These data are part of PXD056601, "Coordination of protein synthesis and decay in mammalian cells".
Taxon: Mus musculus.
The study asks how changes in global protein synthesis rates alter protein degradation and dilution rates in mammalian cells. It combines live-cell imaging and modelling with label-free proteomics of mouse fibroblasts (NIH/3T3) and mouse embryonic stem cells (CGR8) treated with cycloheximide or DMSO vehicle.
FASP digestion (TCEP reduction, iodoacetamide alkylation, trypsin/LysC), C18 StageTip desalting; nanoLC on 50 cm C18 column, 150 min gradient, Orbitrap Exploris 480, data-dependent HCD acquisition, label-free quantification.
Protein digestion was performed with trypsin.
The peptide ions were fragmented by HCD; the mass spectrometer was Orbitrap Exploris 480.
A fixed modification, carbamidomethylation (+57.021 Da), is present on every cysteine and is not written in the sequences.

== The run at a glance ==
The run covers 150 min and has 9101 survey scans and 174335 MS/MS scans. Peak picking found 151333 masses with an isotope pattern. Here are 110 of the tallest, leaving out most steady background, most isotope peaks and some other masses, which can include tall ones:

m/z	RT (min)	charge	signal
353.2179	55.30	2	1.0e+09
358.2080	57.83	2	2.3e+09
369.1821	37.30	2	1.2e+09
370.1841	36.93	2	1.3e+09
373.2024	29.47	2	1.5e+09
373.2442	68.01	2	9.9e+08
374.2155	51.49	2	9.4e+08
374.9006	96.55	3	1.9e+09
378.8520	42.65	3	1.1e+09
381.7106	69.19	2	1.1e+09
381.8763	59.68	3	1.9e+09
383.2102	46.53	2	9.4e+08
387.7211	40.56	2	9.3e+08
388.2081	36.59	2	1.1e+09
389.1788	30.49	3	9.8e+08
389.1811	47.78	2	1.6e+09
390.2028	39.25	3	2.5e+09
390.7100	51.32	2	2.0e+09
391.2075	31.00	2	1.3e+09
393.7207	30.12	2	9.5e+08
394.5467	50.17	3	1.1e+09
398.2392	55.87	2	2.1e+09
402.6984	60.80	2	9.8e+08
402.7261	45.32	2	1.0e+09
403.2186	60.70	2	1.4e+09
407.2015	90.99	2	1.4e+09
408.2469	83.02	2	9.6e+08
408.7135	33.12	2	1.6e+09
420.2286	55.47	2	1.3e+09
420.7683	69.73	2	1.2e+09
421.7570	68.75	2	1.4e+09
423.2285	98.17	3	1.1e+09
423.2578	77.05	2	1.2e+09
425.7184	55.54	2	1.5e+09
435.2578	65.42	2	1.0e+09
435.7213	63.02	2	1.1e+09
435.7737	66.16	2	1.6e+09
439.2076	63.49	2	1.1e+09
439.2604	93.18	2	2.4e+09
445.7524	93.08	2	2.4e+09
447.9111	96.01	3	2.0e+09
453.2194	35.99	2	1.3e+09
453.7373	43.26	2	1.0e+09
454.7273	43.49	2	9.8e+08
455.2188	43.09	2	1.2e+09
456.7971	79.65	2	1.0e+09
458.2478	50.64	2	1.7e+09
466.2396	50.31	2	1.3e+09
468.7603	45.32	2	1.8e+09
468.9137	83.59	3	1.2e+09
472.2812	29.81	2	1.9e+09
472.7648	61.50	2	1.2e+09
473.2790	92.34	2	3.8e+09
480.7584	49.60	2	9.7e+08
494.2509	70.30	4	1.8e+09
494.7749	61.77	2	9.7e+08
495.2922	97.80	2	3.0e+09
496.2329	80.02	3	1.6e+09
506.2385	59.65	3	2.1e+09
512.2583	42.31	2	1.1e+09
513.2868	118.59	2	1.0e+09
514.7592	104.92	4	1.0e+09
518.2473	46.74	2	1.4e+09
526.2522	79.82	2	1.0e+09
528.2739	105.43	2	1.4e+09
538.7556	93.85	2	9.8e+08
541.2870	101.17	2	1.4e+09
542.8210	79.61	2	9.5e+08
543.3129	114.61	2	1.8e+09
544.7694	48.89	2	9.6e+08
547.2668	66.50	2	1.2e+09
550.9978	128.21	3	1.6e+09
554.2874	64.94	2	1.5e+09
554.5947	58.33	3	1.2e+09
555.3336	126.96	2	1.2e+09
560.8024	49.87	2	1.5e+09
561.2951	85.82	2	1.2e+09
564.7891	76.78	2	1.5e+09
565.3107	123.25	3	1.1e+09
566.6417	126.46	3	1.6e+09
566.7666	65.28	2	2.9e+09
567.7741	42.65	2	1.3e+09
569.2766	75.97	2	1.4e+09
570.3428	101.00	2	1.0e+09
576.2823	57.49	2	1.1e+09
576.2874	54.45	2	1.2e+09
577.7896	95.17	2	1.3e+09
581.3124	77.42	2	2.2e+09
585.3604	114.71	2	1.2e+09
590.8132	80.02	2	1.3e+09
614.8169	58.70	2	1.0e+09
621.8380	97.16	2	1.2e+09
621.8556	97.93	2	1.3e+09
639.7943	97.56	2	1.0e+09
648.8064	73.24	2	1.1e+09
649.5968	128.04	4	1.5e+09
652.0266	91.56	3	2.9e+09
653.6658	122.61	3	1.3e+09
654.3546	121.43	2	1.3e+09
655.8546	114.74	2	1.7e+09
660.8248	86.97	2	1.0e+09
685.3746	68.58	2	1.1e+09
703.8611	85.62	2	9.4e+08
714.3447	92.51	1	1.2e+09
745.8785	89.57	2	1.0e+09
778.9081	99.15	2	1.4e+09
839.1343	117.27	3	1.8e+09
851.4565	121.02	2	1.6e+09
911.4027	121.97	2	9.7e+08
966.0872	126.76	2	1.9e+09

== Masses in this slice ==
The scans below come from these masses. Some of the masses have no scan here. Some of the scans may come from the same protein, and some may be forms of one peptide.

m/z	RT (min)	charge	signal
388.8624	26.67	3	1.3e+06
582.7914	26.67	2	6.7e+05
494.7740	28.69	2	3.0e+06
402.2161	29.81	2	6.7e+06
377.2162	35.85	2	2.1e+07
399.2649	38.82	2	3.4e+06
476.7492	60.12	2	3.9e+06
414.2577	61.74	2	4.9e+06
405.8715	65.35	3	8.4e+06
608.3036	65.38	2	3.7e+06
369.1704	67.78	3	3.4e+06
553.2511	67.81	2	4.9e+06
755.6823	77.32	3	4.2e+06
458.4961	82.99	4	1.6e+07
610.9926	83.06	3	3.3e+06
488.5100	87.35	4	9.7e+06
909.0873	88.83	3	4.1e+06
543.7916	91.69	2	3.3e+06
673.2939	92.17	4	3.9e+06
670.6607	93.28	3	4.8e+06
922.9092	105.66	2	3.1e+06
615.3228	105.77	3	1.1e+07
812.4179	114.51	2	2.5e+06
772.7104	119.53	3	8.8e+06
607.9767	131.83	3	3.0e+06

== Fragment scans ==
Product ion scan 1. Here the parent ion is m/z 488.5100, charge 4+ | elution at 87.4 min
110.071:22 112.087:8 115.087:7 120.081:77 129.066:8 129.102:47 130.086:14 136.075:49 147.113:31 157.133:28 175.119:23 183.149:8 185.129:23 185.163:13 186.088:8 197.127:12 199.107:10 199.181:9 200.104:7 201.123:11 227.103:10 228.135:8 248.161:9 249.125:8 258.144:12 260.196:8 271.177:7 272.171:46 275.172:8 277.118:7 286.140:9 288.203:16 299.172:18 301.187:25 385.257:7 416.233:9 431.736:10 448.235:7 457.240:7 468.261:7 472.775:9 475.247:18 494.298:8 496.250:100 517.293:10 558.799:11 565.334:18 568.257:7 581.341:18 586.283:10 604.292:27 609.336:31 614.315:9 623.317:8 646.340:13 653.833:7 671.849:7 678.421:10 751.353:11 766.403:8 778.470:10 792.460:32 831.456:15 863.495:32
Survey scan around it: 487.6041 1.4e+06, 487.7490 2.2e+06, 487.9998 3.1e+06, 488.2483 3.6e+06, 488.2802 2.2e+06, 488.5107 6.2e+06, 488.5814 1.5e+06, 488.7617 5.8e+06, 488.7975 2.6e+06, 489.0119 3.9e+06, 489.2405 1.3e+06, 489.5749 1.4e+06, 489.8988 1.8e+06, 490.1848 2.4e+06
Call: none found
Some peaks fit a peptide that may have been co-isolated: IANLAFVTK [z=2] - y1 147.113, b2 185.129, y2 248.161, b3 299.172, y4 494.298, y5 565.334, y6 678.421, y7 792.460, y8 863.495

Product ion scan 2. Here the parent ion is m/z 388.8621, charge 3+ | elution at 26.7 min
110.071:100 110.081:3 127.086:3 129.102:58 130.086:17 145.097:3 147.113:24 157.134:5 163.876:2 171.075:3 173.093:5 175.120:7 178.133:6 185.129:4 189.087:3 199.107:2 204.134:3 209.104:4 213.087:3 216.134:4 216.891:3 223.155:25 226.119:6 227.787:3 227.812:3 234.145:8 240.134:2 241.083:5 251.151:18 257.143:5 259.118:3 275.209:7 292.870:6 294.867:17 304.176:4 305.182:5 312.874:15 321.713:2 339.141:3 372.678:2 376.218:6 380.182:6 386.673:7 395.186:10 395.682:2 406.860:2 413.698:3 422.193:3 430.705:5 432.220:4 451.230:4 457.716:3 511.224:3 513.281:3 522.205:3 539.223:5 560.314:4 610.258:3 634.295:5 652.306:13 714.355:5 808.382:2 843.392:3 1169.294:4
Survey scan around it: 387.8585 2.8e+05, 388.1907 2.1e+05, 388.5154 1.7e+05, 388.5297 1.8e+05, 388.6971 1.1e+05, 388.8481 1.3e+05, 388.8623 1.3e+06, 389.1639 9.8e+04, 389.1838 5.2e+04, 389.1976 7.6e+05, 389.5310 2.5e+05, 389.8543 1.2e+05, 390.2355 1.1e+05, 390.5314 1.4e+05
Call: HLAESNHAASK [0.99]
Peaks accounted for:
147.113,y1
234.145,y2
305.182,y3
376.218,y4
513.281,y5
257.143,y5^2
714.355,y7
843.392,y8
457.716,y9^2
251.151,b2
451.230,b4
226.119,b4^2
652.306,b6
395.186,b7^2
430.705,b8^2
129.102,y1-18
130.086,y1-17
216.134,y2-18
304.176,b3-18
634.295,b6-18
386.673,b7-17^2
422.193,b8-17^2
223.155,a2
157.134,internal-LA-28
185.129,internal-LA
209.104,internal-HA
339.141,internal-SNH
110.071,H immonium

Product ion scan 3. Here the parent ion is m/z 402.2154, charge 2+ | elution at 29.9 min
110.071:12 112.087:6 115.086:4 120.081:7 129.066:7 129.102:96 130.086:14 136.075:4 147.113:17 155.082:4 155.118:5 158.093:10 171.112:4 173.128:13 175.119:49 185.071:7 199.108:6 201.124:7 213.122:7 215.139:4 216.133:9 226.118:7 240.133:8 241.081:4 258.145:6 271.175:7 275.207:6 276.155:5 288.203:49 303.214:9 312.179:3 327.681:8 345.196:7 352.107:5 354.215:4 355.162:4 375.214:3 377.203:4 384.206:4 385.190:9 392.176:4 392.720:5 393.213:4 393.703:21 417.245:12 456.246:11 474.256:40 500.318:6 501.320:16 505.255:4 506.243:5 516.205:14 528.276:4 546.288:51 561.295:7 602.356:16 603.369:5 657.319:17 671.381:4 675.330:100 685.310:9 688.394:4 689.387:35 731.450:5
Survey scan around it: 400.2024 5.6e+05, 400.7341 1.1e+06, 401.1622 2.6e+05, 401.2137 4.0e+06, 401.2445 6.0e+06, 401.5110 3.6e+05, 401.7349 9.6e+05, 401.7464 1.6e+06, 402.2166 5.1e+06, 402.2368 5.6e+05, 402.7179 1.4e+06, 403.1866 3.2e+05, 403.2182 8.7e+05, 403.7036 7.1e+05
Call: KEEGVNK [0.95]
Peaks accounted for:
147.113,y1
417.245,y4
546.288,y5
675.330,y6
258.145,b2
657.319,b6
129.102,y1-18
130.086,y1-17
528.276,y5-18
240.133,b2-18
393.213,parent-18^2
393.703,parent-17^2

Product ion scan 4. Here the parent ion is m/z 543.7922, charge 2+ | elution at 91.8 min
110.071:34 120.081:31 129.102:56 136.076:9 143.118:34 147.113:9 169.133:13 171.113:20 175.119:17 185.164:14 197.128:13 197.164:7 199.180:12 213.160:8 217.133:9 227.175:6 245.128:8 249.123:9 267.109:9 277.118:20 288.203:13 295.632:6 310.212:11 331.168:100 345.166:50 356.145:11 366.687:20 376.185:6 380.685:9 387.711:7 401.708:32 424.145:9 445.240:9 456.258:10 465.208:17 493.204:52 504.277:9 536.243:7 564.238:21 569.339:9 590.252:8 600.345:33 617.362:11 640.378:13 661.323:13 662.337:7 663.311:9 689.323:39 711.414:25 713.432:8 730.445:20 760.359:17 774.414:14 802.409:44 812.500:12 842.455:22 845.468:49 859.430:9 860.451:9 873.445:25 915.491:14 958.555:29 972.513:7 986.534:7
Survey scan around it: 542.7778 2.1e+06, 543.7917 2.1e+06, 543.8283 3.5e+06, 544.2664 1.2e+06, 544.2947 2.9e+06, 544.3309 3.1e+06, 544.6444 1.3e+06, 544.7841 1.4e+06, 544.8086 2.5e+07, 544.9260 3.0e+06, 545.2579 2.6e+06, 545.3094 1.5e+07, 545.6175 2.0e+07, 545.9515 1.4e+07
Call: FPMAAISPPR [0.90]
Peaks accounted for:
175.119,y1
456.258,y4
569.339,y5
640.378,y6
711.414,y7
842.455,y8
245.128,b2
217.133,a2
120.081,F immonium

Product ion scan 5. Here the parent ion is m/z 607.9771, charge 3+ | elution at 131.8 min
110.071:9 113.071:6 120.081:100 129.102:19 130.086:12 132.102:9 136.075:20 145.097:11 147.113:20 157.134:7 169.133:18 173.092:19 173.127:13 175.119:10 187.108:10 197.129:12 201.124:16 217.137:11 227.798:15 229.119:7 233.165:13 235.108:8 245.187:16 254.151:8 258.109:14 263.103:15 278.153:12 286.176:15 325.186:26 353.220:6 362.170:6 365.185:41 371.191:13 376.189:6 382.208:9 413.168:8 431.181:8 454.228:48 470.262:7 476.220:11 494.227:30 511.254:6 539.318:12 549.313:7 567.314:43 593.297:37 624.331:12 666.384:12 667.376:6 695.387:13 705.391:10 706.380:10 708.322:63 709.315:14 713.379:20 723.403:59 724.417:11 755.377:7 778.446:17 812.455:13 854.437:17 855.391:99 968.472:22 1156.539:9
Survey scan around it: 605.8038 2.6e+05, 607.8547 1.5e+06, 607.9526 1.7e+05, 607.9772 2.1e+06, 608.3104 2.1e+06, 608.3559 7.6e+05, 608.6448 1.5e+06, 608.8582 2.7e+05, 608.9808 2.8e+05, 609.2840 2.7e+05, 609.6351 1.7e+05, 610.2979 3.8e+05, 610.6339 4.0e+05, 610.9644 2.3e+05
Call: PVQELVGMIFDVESMK [0.99]
Peaks accounted for:
147.113,y1
278.153,y2
365.185,y3
494.227,y4
593.297,y5
708.322,y6
855.391,y7
968.472,y8
1156.539,y10
197.129,b2
325.186,b3
454.228,b4
567.314,b5
666.384,b6
723.403,b7
854.437,b8
129.102,y1-18
130.086,y1-17
476.220,y4-18
705.391,b7-18
706.380,b7-17
169.133,a2
539.318,a5
201.124,internal-VE-28
229.119,internal-VE
235.108,internal-FD-28
258.109,internal-QE
263.103,internal-FD
362.170,internal-FDV
371.191,internal-QEL
376.189,internal-IFD
470.262,internal-VQEL
120.081,F immonium

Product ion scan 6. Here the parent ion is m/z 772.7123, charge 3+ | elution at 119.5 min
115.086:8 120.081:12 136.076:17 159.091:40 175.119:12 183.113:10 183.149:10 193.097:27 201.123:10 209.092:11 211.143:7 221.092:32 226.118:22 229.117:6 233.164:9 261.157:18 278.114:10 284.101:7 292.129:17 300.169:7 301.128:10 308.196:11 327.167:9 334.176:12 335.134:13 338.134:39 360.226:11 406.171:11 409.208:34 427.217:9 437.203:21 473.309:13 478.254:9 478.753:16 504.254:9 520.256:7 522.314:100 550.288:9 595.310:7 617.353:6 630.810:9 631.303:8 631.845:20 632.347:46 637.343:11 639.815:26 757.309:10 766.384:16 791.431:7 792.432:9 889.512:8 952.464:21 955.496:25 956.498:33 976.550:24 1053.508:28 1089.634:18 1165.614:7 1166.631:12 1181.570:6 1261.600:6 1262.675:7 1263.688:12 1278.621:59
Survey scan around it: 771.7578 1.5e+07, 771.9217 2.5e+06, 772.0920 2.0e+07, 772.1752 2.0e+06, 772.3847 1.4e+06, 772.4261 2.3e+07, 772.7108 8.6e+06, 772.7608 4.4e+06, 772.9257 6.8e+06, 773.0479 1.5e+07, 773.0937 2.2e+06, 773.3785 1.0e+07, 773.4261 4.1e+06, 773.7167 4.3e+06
Call: GYIWNYGALPQTWEDPHLR [0.99]
Peaks accounted for:
175.119,y1
522.314,y4
637.343,y5
766.384,y6
952.464,y7
1053.508,y8
1181.570,y9
1278.621,y10
639.815,y10^2
221.092,b2
334.176,b3
520.256,b4
1261.600,y10-17
630.810,y10-18^2
631.303,y10-17^2
193.097,a2
183.149,internal-LP-28
211.143,internal-LP
226.118,internal-PQ
278.114,internal-NY
292.129,internal-YGA
300.169,internal-IW
301.128,internal-WN
327.167,internal-PQT
335.134,internal-NYG
406.171,internal-NYGA
136.076,Y immonium
159.091,W immonium

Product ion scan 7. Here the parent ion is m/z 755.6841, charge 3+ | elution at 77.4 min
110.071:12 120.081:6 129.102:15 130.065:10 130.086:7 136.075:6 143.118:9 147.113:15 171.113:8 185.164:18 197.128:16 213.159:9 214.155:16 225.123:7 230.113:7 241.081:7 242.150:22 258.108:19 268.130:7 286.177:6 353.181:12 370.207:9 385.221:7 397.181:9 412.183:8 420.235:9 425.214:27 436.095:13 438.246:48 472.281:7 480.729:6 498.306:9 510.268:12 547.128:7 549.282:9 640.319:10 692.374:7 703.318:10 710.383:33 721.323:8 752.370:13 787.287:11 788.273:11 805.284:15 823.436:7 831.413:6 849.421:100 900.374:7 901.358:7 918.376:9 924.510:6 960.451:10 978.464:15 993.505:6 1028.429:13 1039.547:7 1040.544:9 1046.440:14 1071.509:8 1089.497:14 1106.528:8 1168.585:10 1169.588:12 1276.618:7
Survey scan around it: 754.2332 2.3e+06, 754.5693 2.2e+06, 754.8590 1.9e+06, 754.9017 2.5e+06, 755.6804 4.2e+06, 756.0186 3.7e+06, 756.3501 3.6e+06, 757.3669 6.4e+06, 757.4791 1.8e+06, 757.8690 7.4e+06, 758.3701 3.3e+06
Call: QLQCCDLAGLQEPGEQPGHK [0.99]
Peaks accounted for:
147.113,y1
438.246,y4
752.370,y7
849.421,y8
425.214,y8^2
978.464,y9
1106.528,y10
1276.618,y12
242.150,b2
370.207,b3
918.376,b7
1046.440,b9
129.102,y1-18
130.086,y1-17
420.235,y4-18
549.282,y5-17
831.413,y8-18
960.451,y9-18
480.729,y9-18^2
1089.497,y10-17
225.123,b2-17
353.181,b3-17
787.287,b6-18
788.273,b6-17
900.374,b7-18
901.358,b7-17
1028.429,b9-18
214.155,a2
143.118,internal-GL-28
171.113,internal-GL
230.113,internal-QE-28
258.108,internal-QE
412.183,internal-QEPG
436.095,internal-CCD
110.071,H immonium

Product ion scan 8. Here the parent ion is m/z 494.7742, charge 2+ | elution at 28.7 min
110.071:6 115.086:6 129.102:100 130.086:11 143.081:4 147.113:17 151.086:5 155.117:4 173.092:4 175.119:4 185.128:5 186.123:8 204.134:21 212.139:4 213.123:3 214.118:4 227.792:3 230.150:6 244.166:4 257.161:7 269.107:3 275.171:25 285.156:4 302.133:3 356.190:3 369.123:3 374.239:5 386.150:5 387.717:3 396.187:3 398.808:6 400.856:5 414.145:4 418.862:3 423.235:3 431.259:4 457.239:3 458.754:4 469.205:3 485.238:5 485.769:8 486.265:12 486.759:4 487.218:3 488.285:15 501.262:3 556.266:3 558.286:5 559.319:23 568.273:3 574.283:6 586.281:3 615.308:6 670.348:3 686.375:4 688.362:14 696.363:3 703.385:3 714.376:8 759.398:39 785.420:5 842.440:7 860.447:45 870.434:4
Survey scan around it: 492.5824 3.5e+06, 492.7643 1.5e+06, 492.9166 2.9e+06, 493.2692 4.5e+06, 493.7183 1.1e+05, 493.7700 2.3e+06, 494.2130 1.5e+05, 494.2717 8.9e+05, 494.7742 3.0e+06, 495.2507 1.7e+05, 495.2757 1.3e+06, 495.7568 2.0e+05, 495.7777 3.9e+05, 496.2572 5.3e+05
Call: KTAEAGGVAGK [0.99]
Peaks accounted for:
147.113,y1
204.134,y2
275.171,y3
374.239,y4
431.259,y5
488.285,y6
559.319,y7
688.362,y8
759.398,y9
860.447,y10
230.150,b2
501.262,b5
558.286,b6
615.308,b7
714.376,b8
785.420,b9
842.440,b10
129.102,y1-18
130.086,y1-17
186.123,y2-18
257.161,y3-18
670.348,y8-18
212.139,b2-18
213.123,b2-17
696.363,b8-18
485.769,parent-18^2
486.265,parent-17^2
173.092,internal-TA
214.118,internal-GGV
285.156,internal-AGGV
302.133,internal-TAE

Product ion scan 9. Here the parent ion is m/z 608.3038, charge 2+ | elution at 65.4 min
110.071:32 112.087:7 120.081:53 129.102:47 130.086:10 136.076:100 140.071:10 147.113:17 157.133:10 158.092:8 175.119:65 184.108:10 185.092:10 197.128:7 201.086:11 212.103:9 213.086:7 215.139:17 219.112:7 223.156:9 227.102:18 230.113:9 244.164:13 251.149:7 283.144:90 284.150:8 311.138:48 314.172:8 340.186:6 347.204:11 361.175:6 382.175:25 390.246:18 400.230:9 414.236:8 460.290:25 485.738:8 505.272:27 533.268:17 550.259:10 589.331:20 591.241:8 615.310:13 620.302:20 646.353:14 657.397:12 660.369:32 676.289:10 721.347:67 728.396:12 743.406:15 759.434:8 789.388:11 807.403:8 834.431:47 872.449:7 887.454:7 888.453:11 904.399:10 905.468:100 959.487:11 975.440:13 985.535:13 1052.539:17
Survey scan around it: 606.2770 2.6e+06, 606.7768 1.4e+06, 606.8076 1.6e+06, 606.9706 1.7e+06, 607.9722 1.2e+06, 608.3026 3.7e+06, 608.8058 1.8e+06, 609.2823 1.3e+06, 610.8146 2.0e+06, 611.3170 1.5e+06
Call: YFALTDDSKR [0.99]
Peaks accounted for:
175.119,y1
390.246,y3
505.272,y4
620.302,y5
721.347,y6
361.175,y6^2
834.431,y7
905.468,y8
1052.539,y9
311.138,b2
382.175,b3
158.092,y1-17
887.454,y8-18
283.144,a2
197.128,internal-LT-18
215.139,internal-LT
219.112,internal-FA
112.087,R-17 immonium
120.081,F immonium
136.076,Y immonium
Probably co-isolated: ELADLEEENR [z=2] - b3 314.172, y5 676.289, y7 904.399, y8 975.440

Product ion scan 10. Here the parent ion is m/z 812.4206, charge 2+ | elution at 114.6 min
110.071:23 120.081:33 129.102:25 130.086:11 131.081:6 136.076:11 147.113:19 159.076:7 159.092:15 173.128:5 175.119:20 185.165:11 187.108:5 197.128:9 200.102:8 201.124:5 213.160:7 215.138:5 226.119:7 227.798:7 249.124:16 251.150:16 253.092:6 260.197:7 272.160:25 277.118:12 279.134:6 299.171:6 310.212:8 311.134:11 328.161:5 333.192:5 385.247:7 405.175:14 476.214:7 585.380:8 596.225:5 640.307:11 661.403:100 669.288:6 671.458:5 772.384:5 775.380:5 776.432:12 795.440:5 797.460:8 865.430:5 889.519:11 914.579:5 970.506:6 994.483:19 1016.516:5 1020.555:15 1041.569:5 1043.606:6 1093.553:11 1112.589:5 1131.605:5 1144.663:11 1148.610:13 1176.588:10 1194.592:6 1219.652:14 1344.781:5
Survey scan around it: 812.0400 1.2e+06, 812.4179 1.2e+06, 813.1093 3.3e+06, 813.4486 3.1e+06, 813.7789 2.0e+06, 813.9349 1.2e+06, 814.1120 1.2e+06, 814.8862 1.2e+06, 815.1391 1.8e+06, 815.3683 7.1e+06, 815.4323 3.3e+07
Call: FEQAQMLDPYLIR [0.90]
Peaks accounted for:
175.119,y1
661.403,y5
776.432,y6
889.519,y7
1020.555,y8
1148.610,y9
1219.652,y10
277.118,b2
405.175,b3
476.214,b4
249.124,a2
328.161,internal-QAQ
120.081,F immonium
136.076,Y immonium

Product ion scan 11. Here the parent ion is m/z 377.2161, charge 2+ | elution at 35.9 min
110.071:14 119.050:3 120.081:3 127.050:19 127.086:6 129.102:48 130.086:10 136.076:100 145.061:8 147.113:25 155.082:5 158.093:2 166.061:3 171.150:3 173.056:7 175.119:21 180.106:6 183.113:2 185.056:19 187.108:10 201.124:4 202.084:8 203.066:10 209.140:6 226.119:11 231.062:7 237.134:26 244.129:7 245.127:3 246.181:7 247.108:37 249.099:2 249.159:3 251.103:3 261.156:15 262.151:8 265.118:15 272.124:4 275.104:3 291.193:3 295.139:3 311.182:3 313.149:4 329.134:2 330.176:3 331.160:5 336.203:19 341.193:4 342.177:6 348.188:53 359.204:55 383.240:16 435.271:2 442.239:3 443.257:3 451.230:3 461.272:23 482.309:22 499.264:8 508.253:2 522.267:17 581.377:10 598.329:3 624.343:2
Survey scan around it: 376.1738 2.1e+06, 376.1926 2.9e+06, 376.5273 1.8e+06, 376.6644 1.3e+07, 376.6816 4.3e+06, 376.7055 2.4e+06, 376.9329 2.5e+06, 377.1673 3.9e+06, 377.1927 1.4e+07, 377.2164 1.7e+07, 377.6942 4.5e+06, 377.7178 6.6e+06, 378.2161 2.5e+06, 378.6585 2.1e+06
Call: GDVVHVK [0.99]
Peaks accounted for:
147.113,y1
246.181,y2
383.240,y3
482.309,y4
581.377,y5
291.193,y5^2
173.056,b2
272.124,b3
508.253,b5
129.102,y1-18
130.086,y1-17
145.061,a2
244.129,a3
110.071,H immonium

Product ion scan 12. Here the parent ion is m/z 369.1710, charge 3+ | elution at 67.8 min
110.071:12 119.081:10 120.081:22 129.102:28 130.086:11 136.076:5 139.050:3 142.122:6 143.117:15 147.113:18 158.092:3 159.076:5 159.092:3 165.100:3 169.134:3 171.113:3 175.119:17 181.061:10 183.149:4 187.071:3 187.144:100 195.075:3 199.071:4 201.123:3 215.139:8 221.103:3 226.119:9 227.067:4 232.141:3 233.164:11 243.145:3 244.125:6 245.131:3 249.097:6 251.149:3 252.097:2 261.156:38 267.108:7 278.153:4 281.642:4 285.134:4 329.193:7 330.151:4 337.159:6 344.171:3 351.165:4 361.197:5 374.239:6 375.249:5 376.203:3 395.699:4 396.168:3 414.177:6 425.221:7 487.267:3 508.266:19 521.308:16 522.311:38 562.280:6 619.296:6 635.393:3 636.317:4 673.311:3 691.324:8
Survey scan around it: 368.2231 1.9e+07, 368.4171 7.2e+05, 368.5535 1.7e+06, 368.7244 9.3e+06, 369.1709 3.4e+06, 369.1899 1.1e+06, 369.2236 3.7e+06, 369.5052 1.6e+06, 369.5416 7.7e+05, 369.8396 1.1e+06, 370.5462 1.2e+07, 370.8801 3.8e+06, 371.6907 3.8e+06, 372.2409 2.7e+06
Call: EDAVEHFMK [0.99]
Peaks accounted for:
147.113,y1
278.153,y2
425.221,y3
562.280,y4
281.642,y4^2
691.324,y5
395.699,y6^2
129.102,y1-18
130.086,y1-17
673.311,y5-18
337.159,y5-18^2
227.067,b2-18
110.071,H immonium
120.081,F immonium

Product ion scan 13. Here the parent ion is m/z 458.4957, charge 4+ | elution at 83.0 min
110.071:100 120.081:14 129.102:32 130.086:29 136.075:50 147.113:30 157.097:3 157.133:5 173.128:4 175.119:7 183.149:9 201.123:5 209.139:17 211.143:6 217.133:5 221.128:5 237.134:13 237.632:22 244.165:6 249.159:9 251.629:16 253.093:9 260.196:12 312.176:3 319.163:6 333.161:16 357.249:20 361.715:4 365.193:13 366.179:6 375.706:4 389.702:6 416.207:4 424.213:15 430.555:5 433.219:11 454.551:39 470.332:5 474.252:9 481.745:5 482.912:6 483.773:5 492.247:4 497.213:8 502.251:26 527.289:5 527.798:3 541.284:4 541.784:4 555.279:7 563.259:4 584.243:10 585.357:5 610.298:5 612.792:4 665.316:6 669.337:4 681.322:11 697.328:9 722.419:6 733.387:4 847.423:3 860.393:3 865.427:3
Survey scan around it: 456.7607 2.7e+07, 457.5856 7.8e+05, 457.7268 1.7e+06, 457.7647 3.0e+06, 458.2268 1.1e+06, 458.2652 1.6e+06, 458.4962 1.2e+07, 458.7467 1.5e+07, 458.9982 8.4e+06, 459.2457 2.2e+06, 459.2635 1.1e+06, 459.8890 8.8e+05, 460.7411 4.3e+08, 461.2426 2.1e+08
Call: HVAGHYISPFHDIPLK [0.99]
Peaks accounted for:
147.113,y1
260.196,y2
357.249,y3
470.332,y4
585.357,y5
722.419,y6
361.715,y6^2
483.773,y8^2
527.289,y9^2
237.134,b2
365.193,b4
502.251,b5
251.629,b5^2
665.316,b6
333.161,b6^2
389.702,b7^2
865.427,b8
433.219,b8^2
481.745,b9^2
555.279,b10^2
416.207,b11^3
681.322,b12^2
454.551,b12^3
492.247,b13^3
129.102,y1-18
130.086,y1-17
847.423,b8-18
424.213,b8-18^2
209.139,a2
173.128,internal-IS-28
183.149,internal-IP-28
201.123,internal-IS
211.143,internal-IP
253.093,internal-HD
366.179,internal-HDI
497.213,internal-PFHD
610.298,internal-PFHDI
110.071,H immonium
120.081,F immonium
136.075,Y immonium

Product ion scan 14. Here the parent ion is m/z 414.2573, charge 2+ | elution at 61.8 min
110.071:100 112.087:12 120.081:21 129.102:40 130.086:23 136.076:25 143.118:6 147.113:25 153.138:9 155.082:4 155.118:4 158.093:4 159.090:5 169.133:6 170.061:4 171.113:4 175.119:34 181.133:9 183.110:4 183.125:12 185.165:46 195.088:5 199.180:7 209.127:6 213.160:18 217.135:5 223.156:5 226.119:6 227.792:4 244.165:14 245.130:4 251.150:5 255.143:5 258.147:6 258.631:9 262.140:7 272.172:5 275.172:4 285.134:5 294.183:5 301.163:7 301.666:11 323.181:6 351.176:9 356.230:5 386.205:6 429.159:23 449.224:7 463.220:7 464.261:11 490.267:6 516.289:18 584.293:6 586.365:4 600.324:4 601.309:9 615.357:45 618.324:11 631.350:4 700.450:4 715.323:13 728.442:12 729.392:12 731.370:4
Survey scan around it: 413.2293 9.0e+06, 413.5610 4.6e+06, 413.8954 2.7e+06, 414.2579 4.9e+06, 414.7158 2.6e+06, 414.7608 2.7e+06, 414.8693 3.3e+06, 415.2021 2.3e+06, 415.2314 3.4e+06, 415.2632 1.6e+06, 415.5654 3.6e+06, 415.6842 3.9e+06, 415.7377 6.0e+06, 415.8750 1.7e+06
Call: VLVNNLR [0.95]
Peaks accounted for:
175.119,y1
516.289,y4
615.357,y5
728.442,y6
213.160,b2
158.093,y1-17
185.165,a2
112.087,R-17 immonium

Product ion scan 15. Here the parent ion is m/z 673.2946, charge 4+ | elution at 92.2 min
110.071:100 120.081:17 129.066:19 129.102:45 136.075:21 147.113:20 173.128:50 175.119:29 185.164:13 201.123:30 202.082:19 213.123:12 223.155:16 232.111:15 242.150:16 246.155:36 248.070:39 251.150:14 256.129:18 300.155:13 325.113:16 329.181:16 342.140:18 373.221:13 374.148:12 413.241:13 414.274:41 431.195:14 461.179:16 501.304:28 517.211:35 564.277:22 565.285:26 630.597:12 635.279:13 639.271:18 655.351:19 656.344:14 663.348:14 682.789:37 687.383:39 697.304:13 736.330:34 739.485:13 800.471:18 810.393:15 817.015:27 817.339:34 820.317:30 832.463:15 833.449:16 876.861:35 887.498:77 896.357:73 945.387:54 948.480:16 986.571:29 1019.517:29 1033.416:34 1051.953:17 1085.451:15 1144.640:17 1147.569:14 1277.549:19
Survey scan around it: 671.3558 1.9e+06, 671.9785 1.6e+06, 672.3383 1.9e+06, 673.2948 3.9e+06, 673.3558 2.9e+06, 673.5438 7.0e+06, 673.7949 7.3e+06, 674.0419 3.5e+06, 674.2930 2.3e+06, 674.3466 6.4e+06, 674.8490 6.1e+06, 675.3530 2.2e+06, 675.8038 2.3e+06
Call: GAISCVNVHICDSPFHCTMEEAR [0.99]
Peaks accounted for:
175.119,y1
246.155,y2
635.279,y5
736.330,y6
896.357,y7
1033.416,y8
517.211,y8^2
1277.549,y10
639.271,y10^2
682.789,y11^2
820.317,y13^2
876.861,y14^2
945.387,y15^2
630.597,y15^3
1051.953,y17^2
817.015,y20^3
129.066,b2
242.150,b3
329.181,b4
1085.451,b19-17^2
173.128,internal-IS-28
201.123,internal-IS
223.155,internal-HI-28
248.070,internal-SC
251.150,internal-HI
374.148,internal-CVN
461.179,internal-SCVN
110.071,H immonium
120.081,F immonium

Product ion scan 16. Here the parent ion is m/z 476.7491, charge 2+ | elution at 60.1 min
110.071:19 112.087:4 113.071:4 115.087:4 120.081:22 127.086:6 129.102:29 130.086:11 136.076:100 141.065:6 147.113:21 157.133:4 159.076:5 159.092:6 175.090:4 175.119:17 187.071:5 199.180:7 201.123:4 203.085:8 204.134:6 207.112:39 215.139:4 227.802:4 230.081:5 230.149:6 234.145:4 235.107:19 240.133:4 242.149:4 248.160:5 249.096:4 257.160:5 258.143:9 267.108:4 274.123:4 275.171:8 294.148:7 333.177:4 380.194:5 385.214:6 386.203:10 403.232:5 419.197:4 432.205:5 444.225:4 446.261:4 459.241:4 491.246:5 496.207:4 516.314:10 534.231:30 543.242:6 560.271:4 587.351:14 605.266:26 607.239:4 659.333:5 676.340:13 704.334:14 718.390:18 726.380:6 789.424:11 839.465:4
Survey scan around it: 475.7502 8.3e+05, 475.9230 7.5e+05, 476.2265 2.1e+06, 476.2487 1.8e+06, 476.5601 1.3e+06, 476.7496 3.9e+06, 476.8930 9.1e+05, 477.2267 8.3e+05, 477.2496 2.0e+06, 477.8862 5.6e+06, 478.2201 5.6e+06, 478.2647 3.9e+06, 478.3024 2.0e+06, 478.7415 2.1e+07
Call: YAMALQQK [0.99]
Peaks accounted for:
147.113,y1
275.171,y2
403.232,y3
516.314,y4
587.351,y5
718.390,y6
789.424,y7
235.107,b2
129.102,y1-18
130.086,y1-17
257.160,y2-18
258.143,y2-17
386.203,y3-17
207.112,a2
175.090,internal-AM-28
203.085,internal-AM
242.149,internal-LQ
274.123,internal-AMA
444.225,internal-MALQ
136.076,Y immonium
Probably co-isolated: RFDDAVVQSDM(ox)K [z=3] - y2 294.148, y4 496.207, b4 534.231, b5 605.266, b6 704.334

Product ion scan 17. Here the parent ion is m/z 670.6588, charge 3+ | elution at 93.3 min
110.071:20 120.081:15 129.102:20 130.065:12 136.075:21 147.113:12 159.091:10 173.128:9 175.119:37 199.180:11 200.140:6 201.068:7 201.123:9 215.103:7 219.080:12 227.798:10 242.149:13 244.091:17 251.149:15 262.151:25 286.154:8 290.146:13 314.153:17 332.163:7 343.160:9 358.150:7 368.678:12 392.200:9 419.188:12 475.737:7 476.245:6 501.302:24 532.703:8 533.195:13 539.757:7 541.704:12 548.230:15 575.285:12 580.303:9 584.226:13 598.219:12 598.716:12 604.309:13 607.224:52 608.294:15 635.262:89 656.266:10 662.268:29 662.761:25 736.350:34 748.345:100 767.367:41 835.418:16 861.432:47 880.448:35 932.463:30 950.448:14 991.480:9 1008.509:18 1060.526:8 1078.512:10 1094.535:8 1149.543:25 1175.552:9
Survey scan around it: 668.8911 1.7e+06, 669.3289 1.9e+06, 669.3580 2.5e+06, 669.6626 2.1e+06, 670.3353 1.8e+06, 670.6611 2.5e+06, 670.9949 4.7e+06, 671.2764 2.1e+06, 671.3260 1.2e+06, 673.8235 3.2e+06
Call: LHNGWQVDQAILSEEDR [0.99]
Peaks accounted for:
175.119,y1
290.146,y2
419.188,y3
548.230,y4
635.262,y5
748.345,y6
861.432,y7
932.463,y8
1060.526,y9
1175.552,y10
251.149,b2
608.294,b5
736.350,b6
368.678,b6^2
835.418,b7
950.448,b8
1078.512,b9
539.757,b9^2
1149.543,b10
173.128,internal-LS-28
201.123,internal-LS
215.103,internal-VD
244.091,internal-DQ
343.160,internal-QVD
358.150,internal-NGW
110.071,H immonium
159.091,W immonium

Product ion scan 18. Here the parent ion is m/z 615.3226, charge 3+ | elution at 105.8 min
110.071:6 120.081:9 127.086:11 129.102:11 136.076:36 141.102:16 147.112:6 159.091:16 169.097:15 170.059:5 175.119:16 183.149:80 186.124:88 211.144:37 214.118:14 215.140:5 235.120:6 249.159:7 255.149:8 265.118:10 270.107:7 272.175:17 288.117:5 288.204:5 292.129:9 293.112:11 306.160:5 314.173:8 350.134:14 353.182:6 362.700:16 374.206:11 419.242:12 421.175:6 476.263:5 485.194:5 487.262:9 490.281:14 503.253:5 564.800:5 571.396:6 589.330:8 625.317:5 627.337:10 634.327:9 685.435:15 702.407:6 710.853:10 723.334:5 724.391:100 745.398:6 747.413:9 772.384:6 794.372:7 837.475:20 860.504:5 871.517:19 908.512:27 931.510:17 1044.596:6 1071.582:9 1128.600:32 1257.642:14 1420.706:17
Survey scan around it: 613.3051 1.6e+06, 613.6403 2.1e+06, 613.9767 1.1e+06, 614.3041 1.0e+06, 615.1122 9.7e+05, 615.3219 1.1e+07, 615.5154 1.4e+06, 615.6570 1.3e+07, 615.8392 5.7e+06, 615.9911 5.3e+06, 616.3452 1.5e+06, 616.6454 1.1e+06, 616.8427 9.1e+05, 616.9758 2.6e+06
Call: NVPIYEGYALPHAIMR [0.99]
Peaks accounted for:
175.119,y1
306.160,y2
419.242,y3
490.281,y4
627.337,y5
314.173,y5^2
724.391,y6
362.700,y6^2
837.475,y7
908.512,y8
1071.582,y9
1128.600,y10
564.800,y10^2
1257.642,y11
1420.706,y12
710.853,y12^2
214.118,b2
186.124,a2
183.149,internal-PI-28
211.144,internal-PI
235.120,internal-PH
265.118,internal-YE-28
292.129,internal-GYA
293.112,internal-YE
350.134,internal-YEG
374.206,internal-PIY
421.175,internal-EGYA
503.253,internal-PIYE
723.334,internal-PIYEGY
110.071,H immonium
136.076,Y immonium

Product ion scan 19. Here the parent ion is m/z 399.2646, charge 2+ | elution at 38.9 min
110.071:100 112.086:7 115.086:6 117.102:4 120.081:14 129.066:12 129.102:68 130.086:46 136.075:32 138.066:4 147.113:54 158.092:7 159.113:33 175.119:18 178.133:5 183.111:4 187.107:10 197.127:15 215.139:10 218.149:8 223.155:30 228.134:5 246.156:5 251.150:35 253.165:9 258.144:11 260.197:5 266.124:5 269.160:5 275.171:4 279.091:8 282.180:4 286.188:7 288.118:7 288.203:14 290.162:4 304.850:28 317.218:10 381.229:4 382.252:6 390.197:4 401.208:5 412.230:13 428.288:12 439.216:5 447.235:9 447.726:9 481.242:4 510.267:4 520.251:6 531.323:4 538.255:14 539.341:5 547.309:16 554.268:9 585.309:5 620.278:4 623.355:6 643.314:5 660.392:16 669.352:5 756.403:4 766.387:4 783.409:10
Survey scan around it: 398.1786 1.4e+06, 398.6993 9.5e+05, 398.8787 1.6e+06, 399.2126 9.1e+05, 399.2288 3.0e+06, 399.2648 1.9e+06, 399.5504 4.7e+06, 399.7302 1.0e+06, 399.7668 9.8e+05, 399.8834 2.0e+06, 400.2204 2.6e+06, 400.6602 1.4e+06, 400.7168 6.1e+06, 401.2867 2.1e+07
Call: KIQPLAK [0.45] / KQLPAIK [0.10]
The fragments do not clearly separate these candidates.
Fragments explained for the leading candidate:
147.113,y1
218.149,y2
428.288,y4
129.102,y1-18
130.086,y1-17
282.180,b5-17^2
Probably co-isolated: HLTEGLK [z=2] - b2 251.150, y2 260.197, y3 317.218, b4 481.242, y5 547.309, y6 660.392

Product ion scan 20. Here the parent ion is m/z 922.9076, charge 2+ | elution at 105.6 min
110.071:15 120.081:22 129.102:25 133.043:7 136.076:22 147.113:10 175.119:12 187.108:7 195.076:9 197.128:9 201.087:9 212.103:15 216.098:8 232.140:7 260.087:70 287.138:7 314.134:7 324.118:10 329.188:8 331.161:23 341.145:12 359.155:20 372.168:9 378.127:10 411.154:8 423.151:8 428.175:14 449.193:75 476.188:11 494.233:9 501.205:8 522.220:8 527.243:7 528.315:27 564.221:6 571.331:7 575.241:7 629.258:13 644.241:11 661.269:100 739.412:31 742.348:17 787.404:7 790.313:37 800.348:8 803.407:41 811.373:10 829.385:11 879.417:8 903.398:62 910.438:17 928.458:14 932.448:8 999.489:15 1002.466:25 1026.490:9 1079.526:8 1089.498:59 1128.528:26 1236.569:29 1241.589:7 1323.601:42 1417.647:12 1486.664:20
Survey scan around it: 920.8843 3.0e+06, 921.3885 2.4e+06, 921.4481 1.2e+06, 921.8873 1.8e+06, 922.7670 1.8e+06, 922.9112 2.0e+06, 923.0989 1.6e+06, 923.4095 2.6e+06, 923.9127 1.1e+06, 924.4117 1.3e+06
Call: SGDVYSFSVLEPDGCGR [0.99]
Peaks accounted for:
175.119,y1
232.140,y2
449.193,y4
564.221,y5
661.269,y6
790.313,y7
903.398,y8
1002.466,y9
1089.498,y10
1236.569,y11
1323.601,y12
1486.664,y13
260.087,b3
359.155,b4
522.220,b5
644.241,y6-17
341.145,b4-18
331.161,a4
187.108,internal-SV
120.081,F immonium
133.043,C(cam) immonium
136.076,Y immonium
Probably co-isolated: AYHEQLSVAEITNACFEPANQM(ox)VK [z=3] - y1 147.113, b3 372.168, b4 501.205, b6 742.348, y7 803.407, b7 829.385, b8 928.458, y8 932.448, b9 999.489, b10 1128.528

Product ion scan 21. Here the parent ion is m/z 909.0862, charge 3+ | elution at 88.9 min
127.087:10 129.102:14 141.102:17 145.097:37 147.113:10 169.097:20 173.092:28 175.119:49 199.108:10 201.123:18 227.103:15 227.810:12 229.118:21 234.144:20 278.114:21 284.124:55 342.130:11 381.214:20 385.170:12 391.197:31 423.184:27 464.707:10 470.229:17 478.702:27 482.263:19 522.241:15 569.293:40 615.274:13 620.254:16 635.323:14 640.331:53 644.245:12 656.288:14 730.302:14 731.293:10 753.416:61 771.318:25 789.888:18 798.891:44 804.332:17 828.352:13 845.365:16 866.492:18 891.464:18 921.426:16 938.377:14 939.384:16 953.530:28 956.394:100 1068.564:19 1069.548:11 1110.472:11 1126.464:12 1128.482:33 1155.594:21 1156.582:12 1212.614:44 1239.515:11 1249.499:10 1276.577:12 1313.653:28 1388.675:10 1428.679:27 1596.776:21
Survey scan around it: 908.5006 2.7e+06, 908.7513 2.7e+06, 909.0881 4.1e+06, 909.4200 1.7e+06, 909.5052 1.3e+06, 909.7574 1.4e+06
Call: ATPEDKGEDGQPADTGSDSILASTFSK as its M+1 isotope [0.99]
Peaks accounted for:
147.113,y1
234.144,y2
381.214,y3
482.263,y4
569.293,y5
640.331,y6
753.416,y7
866.492,y8
953.530,y9
1068.564,y10
1155.594,y11
1212.614,y12
1313.653,y13
1428.679,y14
1596.776,y16
798.891,y16^2
1276.577,y25^2
173.092,b2
1128.482,b11
129.102,y1-18
789.888,y16-18^2
1110.472,b11-18
145.097,a2
141.102,internal-PA-28
169.097,internal-PA
199.108,internal-TP
201.123,internal-SI
227.103,internal-PE
284.124,internal-PAD
342.130,internal-PED
385.170,internal-PADT
423.184,internal-STFS
656.288,internal-PEDKGE

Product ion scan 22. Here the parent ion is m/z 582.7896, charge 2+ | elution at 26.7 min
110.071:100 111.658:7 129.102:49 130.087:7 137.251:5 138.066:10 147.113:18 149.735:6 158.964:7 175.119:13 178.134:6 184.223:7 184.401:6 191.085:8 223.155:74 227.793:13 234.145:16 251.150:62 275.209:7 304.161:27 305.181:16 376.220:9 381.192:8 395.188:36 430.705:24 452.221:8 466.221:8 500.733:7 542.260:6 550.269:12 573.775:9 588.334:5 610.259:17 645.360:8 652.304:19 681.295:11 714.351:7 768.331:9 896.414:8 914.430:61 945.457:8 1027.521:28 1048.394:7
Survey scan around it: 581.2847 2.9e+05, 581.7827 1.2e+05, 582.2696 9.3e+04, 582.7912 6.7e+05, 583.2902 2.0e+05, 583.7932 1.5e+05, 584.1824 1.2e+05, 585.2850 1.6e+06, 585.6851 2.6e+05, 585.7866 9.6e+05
Same neutral mass as scan 2, at another charge and at about the same time. Shared peaks include scan 2's b6, b7^2, b8^2, y1, y2, y3, y4 and y7.
Call: HLAESNHAASK [0.99]
Peaks accounted for:
147.113,y1
234.145,y2
305.181,y3
376.220,y4
714.351,y7
914.430,y9
1027.521,y10
251.150,b2
652.304,b6
395.188,b7^2
430.705,b8^2
466.221,b9^2
129.102,y1-18
130.087,y1-17
896.414,y9-18
500.733,b10-18^2
223.155,a2
110.071,H immonium

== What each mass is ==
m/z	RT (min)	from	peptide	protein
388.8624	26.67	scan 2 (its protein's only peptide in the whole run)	HLAESNHAASK	Melk (rests on one peptide)
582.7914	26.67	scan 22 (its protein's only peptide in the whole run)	HLAESNHAASK	Melk (rests on one peptide)
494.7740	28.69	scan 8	KTAEAGGVAGK	Parp1
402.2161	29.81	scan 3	KEEGVNK	Parp1
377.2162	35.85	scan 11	GDVVHVK	Ppa2
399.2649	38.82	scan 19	KIQPLAK (only a guess)	-
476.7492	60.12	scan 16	YAMALQQK	Anapc7
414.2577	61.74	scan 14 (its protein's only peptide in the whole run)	VLVNNLR	Rhod (rests on one peptide)
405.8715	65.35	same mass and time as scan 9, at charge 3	YFALTDDSKR	Wdr4
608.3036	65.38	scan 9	YFALTDDSKR	Wdr4
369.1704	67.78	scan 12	EDAVEHFMK	Parp1
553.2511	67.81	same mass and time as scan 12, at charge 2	EDAVEHFMK	Parp1
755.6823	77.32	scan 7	QLQCCDLAGLQEPGEQPGHK	Wdr4
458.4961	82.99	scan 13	HVAGHYISPFHDIPLK	Ppa2
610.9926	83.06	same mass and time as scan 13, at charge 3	HVAGHYISPFHDIPLK	Ppa2
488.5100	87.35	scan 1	unknown	-
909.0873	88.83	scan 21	ATPEDKGEDGQPADTGSDSILASTFSK as its M+1 isotope	Wdr4
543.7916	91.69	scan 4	FPMAAISPPR	Mgat2
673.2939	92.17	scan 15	GAISCVNVHICDSPFHCTMEEAR	Ppa2
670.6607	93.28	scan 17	LHNGWQVDQAILSEEDR	Txnl4a
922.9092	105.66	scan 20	SGDVYSFSVLEPDGCGR	Wdr4
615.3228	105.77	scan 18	NVPIYEGYALPHAIMR	Actc1 (or a close relative)
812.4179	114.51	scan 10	FEQAQMLDPYLIR	Anapc7
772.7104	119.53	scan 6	GYIWNYGALPQTWEDPHLR	Ppa2
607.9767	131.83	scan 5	PVQELVGMIFDVESMK	Parp1

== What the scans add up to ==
- Scans 3, 5, 8 and 12: 4 peptides of Poly [ADP-ribose] polymerase (Parp1, Q921K2). These scans cover residues 87-97, 512-518, 608-616 and 668-683 of its 1014 residues.
- Scans 6, 11, 13 and 15: 4 peptides of Inorganic pyrophosphatase 2, mitochondrial (Ppa2, Q91VM9). These scans cover residues 49-64, 132-150, 176-182 and 281-303 of its 330 residues.
- Scans 7, 9, 20 and 21: 4 peptides of tRNA (guanine-N(7)-)-methyltransferase non-catalytic subunit WDR4 (Wdr4, Q9EP82). These scans cover residues 47-73, 77-86, 125-141 and 225-244 of its 413 residues.
- Scans 10 and 16: 2 peptides of Anaphase-promoting complex subunit 7 (Anapc7, Q9WVM3). These scans cover residues 66-73 and 260-272 of its 565 residues.